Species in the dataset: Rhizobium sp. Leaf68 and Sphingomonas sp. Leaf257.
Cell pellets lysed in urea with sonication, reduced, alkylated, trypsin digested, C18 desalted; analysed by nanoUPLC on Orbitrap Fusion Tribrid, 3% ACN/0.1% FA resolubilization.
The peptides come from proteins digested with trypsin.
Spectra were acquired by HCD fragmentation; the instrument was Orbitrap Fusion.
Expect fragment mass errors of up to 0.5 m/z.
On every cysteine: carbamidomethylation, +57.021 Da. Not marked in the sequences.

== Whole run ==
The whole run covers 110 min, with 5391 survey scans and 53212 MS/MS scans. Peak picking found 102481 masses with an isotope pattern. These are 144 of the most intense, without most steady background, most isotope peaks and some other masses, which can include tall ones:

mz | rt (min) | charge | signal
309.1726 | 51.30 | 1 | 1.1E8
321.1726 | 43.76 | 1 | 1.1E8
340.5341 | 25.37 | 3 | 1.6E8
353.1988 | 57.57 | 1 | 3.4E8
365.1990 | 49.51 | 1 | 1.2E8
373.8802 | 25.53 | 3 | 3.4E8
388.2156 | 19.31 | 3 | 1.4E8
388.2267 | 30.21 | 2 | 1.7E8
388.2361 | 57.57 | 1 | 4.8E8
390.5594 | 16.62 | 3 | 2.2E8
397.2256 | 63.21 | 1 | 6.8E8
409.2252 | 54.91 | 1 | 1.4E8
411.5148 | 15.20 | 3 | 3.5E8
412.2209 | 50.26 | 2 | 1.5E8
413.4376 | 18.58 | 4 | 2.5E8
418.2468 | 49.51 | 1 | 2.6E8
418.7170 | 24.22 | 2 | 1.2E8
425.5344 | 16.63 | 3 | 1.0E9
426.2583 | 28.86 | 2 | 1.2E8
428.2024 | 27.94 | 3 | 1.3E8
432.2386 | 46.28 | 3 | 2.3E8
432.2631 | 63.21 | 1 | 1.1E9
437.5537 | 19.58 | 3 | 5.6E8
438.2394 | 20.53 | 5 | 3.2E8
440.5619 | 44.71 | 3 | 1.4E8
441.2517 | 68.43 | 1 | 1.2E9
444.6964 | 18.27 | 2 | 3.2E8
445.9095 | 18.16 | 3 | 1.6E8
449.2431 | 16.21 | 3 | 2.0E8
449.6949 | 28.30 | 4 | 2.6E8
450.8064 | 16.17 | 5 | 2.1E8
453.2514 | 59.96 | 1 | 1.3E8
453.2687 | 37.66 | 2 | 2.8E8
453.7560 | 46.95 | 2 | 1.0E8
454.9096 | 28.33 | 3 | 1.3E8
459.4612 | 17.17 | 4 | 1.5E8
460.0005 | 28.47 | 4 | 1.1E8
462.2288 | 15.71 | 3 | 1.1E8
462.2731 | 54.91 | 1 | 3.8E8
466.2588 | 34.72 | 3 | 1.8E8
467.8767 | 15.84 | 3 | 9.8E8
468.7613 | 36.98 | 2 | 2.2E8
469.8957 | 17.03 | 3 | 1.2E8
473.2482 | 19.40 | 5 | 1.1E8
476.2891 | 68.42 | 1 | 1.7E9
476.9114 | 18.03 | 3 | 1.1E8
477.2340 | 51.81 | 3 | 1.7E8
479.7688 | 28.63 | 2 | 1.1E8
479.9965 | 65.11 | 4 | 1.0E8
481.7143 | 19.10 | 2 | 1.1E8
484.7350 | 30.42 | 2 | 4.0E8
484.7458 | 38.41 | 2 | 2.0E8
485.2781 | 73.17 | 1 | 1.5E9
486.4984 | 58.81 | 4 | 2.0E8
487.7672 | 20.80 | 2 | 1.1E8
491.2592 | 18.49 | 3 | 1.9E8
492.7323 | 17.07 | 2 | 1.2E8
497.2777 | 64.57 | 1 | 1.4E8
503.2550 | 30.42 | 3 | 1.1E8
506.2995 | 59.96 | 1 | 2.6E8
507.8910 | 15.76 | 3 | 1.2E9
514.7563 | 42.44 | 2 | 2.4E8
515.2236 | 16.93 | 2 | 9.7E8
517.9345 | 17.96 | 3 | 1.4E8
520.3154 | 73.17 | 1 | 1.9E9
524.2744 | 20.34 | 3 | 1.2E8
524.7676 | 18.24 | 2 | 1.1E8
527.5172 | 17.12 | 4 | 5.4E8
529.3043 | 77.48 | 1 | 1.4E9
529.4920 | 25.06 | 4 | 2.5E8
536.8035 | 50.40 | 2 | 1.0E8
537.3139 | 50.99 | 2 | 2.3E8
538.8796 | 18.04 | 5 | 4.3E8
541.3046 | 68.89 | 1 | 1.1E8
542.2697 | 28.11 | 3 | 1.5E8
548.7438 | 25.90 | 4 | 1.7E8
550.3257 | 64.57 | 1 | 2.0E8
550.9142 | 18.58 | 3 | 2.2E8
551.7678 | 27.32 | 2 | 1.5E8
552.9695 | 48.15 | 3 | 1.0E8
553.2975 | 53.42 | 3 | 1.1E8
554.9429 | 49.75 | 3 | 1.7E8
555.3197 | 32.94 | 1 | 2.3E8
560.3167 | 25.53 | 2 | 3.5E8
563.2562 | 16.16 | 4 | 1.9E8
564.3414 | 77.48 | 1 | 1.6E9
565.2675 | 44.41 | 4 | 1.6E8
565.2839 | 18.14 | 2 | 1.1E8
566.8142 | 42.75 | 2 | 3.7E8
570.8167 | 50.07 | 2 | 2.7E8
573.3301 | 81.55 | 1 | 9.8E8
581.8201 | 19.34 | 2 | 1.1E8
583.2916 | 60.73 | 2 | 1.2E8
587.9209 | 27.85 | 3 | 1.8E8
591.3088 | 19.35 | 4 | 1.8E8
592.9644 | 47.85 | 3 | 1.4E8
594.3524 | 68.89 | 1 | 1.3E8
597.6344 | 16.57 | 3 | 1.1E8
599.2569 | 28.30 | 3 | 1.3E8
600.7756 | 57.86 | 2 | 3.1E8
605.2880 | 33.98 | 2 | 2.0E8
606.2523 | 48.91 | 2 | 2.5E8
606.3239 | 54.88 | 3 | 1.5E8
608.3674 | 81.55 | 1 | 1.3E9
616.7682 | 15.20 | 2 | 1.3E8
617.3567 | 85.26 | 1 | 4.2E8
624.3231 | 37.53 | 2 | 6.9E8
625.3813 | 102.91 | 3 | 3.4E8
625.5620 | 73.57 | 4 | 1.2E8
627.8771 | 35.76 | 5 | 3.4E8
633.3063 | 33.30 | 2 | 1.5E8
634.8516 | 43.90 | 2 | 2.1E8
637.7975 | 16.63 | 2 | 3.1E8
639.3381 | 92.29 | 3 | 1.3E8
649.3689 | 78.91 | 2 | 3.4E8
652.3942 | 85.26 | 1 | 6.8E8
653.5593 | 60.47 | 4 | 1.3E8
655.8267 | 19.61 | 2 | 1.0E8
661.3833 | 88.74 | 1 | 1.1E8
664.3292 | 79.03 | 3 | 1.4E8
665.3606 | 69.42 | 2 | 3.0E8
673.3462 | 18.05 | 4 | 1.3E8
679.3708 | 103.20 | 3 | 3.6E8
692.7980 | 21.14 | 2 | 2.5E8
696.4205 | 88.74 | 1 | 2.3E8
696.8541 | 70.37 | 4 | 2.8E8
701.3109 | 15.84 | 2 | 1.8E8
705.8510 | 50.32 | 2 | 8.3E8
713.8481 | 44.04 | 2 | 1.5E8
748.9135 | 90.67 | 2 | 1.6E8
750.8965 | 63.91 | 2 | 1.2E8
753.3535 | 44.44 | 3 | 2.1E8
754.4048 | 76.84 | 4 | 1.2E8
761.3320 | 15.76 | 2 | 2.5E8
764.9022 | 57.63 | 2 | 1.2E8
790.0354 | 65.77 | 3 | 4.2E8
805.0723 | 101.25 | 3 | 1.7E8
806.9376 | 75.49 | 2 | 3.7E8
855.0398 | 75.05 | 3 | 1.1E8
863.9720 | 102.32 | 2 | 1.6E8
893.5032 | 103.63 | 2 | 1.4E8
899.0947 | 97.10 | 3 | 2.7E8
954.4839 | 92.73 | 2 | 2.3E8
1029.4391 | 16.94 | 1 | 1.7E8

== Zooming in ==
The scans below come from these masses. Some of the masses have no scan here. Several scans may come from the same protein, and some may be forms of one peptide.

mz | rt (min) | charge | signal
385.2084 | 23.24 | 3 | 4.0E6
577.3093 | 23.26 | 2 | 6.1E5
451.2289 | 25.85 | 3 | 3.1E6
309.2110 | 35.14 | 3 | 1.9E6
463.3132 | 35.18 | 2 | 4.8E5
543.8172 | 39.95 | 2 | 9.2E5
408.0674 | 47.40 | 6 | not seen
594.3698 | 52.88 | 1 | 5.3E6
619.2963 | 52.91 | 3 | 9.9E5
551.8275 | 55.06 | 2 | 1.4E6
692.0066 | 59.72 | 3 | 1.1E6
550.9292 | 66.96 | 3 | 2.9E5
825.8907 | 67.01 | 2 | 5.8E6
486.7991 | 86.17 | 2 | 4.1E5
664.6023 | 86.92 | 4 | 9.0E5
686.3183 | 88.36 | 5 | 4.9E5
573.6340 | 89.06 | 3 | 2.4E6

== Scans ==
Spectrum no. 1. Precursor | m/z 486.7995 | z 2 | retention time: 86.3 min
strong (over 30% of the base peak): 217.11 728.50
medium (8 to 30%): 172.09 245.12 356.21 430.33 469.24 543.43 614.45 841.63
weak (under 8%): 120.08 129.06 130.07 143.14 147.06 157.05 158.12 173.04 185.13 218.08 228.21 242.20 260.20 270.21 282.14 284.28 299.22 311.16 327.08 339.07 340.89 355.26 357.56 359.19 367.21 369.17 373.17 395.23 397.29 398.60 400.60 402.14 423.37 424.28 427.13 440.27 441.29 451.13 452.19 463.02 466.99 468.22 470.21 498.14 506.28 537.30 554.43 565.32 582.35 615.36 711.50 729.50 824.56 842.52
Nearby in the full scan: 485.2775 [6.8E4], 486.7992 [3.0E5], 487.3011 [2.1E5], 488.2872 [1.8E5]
Proposed peptides:
1) MLNALGLLK	99%
Peak labels: 147.06: y1 | 217.11: a2 | 242.20: y2-H2O | 245.12: b2 | 260.20: y2 | 355.26: y3-H2O | 359.19: b3 | 430.33: y4 | 543.43: y5 | 582.35: b6-H2O | 614.45: y6 | 615.36: y6 iso1 | 711.50: y7-NH3 | 728.50: y7 | 729.50: y7 iso1 | 824.56: y8-NH3 | 841.63: y8 | 842.52: y8 iso1

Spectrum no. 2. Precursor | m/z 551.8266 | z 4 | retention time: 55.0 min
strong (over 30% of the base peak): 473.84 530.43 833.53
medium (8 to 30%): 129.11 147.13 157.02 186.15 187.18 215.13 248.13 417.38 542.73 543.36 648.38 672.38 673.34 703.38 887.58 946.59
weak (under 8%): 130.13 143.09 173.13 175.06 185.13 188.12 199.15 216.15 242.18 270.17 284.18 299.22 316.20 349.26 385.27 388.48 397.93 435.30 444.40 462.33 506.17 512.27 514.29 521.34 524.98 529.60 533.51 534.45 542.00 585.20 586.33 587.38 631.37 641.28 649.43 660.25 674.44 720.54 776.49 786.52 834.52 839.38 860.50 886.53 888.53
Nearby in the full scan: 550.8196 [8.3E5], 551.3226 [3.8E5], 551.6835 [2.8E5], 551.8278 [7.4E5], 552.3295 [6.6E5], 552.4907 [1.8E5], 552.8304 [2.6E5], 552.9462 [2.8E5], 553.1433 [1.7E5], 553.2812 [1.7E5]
Proposed peptides: no reliable match

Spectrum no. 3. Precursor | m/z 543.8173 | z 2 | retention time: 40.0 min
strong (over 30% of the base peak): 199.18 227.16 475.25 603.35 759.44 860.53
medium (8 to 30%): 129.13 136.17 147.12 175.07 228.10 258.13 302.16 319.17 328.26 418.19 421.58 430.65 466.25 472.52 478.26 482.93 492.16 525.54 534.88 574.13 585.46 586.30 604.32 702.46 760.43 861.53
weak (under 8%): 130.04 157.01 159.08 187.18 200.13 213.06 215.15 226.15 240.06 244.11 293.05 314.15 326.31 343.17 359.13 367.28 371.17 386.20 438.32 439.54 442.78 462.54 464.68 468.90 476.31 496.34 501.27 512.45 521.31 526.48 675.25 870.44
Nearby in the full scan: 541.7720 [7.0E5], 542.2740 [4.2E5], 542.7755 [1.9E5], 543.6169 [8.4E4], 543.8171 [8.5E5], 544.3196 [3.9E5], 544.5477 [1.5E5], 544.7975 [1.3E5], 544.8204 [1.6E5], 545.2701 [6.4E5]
Proposed peptides:
1) LLTGVQGVGSR	99%
Peak labels: 175.07: y1 | 199.18: a2 | 227.16: b2 | 244.11: y2-H2O | 302.16: y3-NH3 or y6++ | 319.17: y3 | 328.26: b3 | 367.28: b4-H2O | 418.19: y4 | 466.25: b5-H2O | 475.25: y5 | 476.31: y5 iso1 | 534.88: precursor-H2O++ | 586.30: y6-NH3 | 603.35: y6 | 604.32: y6 iso1 | 702.46: y7 | 759.44: y8 | 760.43: y8 iso1 | 860.53: y9 | 861.53: y9 iso1

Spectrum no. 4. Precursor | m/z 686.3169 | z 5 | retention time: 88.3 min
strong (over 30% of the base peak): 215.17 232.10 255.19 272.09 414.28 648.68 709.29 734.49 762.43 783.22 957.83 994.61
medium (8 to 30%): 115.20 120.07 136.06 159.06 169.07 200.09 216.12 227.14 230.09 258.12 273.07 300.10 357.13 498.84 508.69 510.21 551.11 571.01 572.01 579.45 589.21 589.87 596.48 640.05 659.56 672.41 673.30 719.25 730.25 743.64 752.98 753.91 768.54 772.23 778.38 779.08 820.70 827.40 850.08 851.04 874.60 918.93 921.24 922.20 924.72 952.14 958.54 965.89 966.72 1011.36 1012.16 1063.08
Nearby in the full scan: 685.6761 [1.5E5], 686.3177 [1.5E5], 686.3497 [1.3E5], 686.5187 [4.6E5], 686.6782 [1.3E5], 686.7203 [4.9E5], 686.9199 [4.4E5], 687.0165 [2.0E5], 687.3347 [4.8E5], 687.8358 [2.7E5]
Proposed peptides: not identified

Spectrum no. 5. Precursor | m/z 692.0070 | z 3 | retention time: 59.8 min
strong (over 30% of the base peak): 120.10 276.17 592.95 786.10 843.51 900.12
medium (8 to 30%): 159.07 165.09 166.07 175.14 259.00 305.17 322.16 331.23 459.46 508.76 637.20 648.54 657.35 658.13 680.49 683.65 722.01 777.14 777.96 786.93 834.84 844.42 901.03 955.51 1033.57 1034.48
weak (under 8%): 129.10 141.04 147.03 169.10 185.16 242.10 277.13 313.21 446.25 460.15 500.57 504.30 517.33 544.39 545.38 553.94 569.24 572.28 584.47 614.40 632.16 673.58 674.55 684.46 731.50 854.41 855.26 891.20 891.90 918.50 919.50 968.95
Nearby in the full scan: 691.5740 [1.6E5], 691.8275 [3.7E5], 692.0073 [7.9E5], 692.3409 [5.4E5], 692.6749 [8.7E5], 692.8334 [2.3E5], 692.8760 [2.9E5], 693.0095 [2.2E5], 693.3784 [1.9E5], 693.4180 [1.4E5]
Proposed peptides:
1) FQLDQEEPAPTLVCDRR	99%
Peak labels: 120.10: immonium F | 175.14: y1 | 259.00: b2-NH3 | 276.17: b2 | 313.21: y2-H2O | 331.23: y2 | 446.25: y3 | 504.30: b4 | 508.76: y8++ | 544.39: y9++ | 569.24: b10-H2O++ | 592.95: y10++ | 614.40: b5-H2O | 632.16: b5 | 648.54: y11-H2O++ | 657.35: y11++ | 722.01: y12++ | 777.14: y13-H2O++ | 786.10: y13++ | 843.51: y14++ | 900.12: y15++

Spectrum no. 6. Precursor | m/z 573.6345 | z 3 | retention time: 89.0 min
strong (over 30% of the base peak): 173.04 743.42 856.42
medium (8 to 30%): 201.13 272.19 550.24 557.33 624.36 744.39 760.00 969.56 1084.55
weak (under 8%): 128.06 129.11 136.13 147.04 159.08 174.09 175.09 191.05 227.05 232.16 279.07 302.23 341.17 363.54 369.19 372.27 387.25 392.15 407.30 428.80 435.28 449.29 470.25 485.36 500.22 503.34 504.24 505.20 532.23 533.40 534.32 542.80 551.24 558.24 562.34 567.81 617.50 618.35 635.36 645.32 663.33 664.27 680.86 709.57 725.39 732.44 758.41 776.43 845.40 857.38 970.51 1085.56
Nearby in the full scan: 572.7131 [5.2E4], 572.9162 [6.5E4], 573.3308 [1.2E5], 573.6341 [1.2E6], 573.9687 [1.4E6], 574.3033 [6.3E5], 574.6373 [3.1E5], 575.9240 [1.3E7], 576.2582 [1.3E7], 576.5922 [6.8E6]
Proposed peptides:
1) TVTGLYDIIWSTHGR	99%
Peak labels: 136.13: immonium Y | 159.08: immonium W | 173.04: a2 | 201.13: b2 | 232.16: y2 | 302.23: b3 | 369.19: y3 | 372.27: y6++ | 428.80: y7++ | 470.25: y4 | 485.36: y8++ | 542.80: y9++ | 557.33: y5 | 558.24: y5 iso1 | 624.36: y10++ | 635.36: b6 | 680.86: y11++ | 709.57: y12++ | 725.39: y6-H2O | 743.42: y6 | 760.00: y13++ | 845.40: b8-H2O | 856.42: y7 | 857.38: y7 iso1 | 969.56: y8 | 970.51: y8 iso1 | 1084.55: y9 | 1085.56: y9 iso1

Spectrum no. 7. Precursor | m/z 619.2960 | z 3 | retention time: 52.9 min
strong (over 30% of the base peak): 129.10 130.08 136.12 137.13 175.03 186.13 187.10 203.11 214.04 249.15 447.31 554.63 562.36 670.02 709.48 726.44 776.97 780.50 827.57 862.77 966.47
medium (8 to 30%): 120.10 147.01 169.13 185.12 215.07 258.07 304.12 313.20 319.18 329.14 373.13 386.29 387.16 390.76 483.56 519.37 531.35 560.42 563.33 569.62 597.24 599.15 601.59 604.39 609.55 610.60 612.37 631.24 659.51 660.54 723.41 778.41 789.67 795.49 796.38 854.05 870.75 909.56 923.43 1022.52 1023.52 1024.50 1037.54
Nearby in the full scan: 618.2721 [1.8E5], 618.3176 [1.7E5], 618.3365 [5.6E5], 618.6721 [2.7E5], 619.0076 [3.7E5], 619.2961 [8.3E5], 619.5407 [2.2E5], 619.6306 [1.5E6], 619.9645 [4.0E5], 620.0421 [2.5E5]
Proposed peptides:
1) MATTIDDAAGEAFDKTAK	99%
Peak labels: 120.10: immonium F | 129.10: y1-H2O | 147.01: y1 | 175.03: a2 | 185.12: b2-H2O | 203.11: b2 | 304.12: b3 | 319.18: y3 | 390.76: y7++ | 447.31: y4 | 519.37: y10++ | 554.63: y11++ | 562.36: y5 | 612.37: y12++ | 670.02: y13++ | 709.48: y6 | 726.44: y14++ | 776.97: y15++ | 780.50: y7 | 827.57: y16++ | 854.05: y17-H2O++ | 862.77: y17++ | 909.56: y8 | 966.47: y9 | 1037.54: y10

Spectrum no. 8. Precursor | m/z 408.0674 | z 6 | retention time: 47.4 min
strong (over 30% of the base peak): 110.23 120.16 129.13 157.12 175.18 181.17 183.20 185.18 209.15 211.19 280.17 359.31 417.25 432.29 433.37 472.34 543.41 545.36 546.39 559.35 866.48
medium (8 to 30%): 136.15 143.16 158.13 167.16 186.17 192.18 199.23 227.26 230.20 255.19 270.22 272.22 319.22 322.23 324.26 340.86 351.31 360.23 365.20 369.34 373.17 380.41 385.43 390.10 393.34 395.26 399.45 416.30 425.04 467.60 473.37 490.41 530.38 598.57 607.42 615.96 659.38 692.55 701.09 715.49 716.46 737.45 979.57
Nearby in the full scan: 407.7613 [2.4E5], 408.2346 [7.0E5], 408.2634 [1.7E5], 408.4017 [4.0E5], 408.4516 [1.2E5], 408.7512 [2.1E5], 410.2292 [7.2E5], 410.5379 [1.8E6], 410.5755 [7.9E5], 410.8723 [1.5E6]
Proposed peptides:
1) ALAHAAGKPLIAVNHLEGHALSPR	99%
Peak labels: 110.23: immonium H | 157.12: y1-H2O or a2 | 167.16: b2-H2O | 175.18: y1 | 185.18: b2 | 255.19: y2-NH3 | 272.22: y2 | 340.86: y6++ | 359.31: y3 | 360.23: y3 iso1 | 369.34: y7++ | 393.34: b4 | 472.34: y4 | 473.37: y4 iso1 | 490.41: y9++ | 543.41: y5 | 598.57: b13-H2O++ | 607.42: b13++ | 615.96: y11++ | 701.09: y13++ | 737.45: y7 | 866.48: y8 | 979.57: y9

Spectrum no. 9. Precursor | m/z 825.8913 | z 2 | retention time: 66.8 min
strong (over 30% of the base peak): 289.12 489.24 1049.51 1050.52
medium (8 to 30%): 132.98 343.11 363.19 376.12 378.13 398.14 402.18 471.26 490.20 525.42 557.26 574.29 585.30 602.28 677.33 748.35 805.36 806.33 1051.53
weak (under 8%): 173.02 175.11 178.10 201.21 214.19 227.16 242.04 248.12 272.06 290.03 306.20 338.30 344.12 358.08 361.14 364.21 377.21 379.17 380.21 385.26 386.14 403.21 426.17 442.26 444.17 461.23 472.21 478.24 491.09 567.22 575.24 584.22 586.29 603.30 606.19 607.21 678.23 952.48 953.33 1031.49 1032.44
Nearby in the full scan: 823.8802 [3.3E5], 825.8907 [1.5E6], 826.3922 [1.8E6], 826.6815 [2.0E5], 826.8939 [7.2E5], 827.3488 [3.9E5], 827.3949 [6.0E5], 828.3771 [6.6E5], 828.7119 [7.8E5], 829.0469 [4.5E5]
Proposed peptides:
1) LSCQLPFGAAQDGMR	99%
Peak labels: 175.11: y1 | 201.21: b2 | 289.12: y2-NH3 | 306.20: y2 | 343.11: b3-H2O | 361.14: b3 | 363.19: y3 | 364.21: y3 iso1 | 471.26: b4-H2O | 478.24: y4 | 489.24: b4 | 490.20: b4 iso1 | 525.42: y10++ | 574.29: a5 | 584.22: b5-H2O | 585.30: b5-NH3 | 586.29: b5-NH3 iso1 | 602.28: b5 | 603.30: b5 iso1 | 606.19: y5 | 677.33: y6 | 678.23: y6 iso1 | 748.35: y7 | 805.36: y8 | 806.33: y8 iso1 | 952.48: y9 | 953.33: y9 iso1 | 1031.49: y10-H2O | 1032.44: y10-NH3 | 1049.51: y10 | 1050.52: y10 iso1

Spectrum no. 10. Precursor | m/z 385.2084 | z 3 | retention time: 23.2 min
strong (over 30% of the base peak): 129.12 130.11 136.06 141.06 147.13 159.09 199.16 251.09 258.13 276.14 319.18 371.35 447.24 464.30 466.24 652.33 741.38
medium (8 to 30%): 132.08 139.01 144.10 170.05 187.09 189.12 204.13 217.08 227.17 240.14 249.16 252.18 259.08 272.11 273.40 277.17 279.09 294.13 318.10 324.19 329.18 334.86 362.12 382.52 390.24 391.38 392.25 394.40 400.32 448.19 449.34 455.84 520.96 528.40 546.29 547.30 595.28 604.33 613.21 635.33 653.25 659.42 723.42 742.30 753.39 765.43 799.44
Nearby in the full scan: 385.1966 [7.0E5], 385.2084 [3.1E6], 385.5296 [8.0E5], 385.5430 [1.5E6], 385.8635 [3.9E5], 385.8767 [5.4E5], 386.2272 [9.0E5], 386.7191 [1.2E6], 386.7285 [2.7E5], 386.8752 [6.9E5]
Proposed peptides:
1) LLWHRGDEK	99%
Peak labels: 129.12: y1-H2O | 147.13: y1 | 159.09: immonium W | 199.16: a2 | 227.17: b2 | 276.14: y2 | 371.35: y6++ | 382.52: b6++ | 391.38: y3 | 464.30: y7++ | 520.96: y8++ | 604.33: y5 | 741.38: y6 | 742.30: y6 iso1

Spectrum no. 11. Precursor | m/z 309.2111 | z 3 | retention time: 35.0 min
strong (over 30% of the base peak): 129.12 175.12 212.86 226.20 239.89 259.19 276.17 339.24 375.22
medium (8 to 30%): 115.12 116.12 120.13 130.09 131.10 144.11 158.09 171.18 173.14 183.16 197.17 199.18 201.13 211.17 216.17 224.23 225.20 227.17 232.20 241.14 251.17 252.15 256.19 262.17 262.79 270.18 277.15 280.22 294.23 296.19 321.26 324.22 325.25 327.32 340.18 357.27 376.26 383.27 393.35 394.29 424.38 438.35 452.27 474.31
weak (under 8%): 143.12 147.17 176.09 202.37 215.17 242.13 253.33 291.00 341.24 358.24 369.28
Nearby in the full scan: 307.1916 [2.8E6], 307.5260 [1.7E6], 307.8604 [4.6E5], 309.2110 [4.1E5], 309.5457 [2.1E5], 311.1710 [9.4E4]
Proposed peptides:
1) PKLIVVTR	99%
Peak labels: 158.09: y1-NH3 | 175.12: y1 | 226.20: b2 | 276.17: y2 | 294.23: y5++ | 321.26: b3-H2O | 339.24: b3 | 357.27: y3-H2O | 375.22: y3 | 452.27: b4 | 474.31: y4

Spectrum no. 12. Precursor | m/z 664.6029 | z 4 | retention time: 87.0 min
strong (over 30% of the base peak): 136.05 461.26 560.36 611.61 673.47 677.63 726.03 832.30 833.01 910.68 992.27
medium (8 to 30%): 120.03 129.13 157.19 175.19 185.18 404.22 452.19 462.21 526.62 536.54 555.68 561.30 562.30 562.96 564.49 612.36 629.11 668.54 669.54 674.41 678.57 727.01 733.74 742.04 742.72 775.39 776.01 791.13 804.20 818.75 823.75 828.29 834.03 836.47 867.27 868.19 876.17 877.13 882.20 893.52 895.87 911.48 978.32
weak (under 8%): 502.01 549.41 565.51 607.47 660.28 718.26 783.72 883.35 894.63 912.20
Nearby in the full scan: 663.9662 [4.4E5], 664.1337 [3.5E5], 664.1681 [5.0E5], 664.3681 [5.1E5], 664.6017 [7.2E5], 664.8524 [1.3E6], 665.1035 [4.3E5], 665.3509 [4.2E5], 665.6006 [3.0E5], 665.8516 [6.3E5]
Proposed peptides:
1) GRLDSTGIDHAVIDVGGVGYLVGASAR	99%
Peak labels: 136.05: immonium Y | 157.19: y1-H2O | 175.19: y1 | 404.22: y4 | 461.26: y5 | 462.21: y5 iso1 | 560.36: y6 | 561.30: y6 iso1 | 562.30: b11++ | 607.47: b19+++ | 668.54: b13++ | 673.47: y7 | 674.41: y7 iso1 | 726.03: b14++ | 775.39: b15++ or b24+++ | 804.20: b16++ or b25+++ | 832.30: b17++ | 836.47: y8 | 882.20: b18++ | 893.52: y9 | 894.63: y9 iso1 | 910.68: b19++ | 992.27: b20++

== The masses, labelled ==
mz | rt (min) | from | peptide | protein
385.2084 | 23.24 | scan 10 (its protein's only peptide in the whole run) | LLWHRGDEK | NADH-ubiquinone oxidoreductase chain 5 (A0A147JA55) (rests on one peptide)
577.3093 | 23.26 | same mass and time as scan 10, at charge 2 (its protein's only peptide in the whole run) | LLWHRGDEK | NADH-ubiquinone oxidoreductase chain 5 (A0A147JA55) (rests on one peptide)
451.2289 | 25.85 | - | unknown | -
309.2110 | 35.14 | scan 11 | PKLIVVTR | 2Fe-2S iron-sulfur cluster binding domain-containing protein (A0A7Y7QVW4)
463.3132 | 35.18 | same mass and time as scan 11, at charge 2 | PKLIVVTR | 2Fe-2S iron-sulfur cluster binding domain-containing protein (A0A7Y7QVW4)
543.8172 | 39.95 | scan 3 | LLTGVQGVGSR | ruvA
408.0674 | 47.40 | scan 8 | ALAHAAGKPLIAVNHLEGHALSPR | tsaD
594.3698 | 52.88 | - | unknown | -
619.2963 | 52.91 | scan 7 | MATTIDDAAGEAFDKTAK | tsaD
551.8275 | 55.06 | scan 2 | unknown | -
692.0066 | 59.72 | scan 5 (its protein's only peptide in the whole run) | FQLDQEEPAPTLVCDRR | histidine kinase (A0A147I4J8) (rests on one peptide)
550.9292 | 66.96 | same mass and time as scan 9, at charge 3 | LSCQLPFGAAQDGMR | 2Fe-2S iron-sulfur cluster binding domain-containing protein (A0A7Y7QVW4)
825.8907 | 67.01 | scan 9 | LSCQLPFGAAQDGMR | 2Fe-2S iron-sulfur cluster binding domain-containing protein (A0A7Y7QVW4)
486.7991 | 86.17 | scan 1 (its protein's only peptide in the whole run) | MLNALGLLK | MFS transporter (A0A147I0F1) (rests on one peptide)
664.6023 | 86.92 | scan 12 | GRLDSTGIDHAVIDVGGVGYLVGASAR | ruvA
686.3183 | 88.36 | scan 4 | unknown | -
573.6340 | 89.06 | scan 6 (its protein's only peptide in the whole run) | TVTGLYDIIWSTHGR | Type II secretion system protein (A0ABU5LL24) (rests on one peptide)

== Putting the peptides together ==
- Scans 3 and 12: 2 peptides of Holliday junction branch migration protein RuvA (ruvA, A0ABU5LMN5, Sphingomonas sanguinis). These scans cover residues 7-33 and 74-84 of its 199 residues.
- Scans 7 and 8: 2 peptides of tRNA N6-adenosine threonylcarbamoyltransferase (tsaD, A0A147IWQ5, Sphingomonas sanguinis). These scans cover residues 97-120 and 154-171 of its 341 residues.
- Scans 9 and 11: 2 peptides of 2Fe-2S iron-sulfur cluster binding domain-containing protein (HKX05_14960, A0A7Y7QVW4, Sphingomonas sanguinis). These scans cover residues 2-9 and 84-98 of its 105 residues.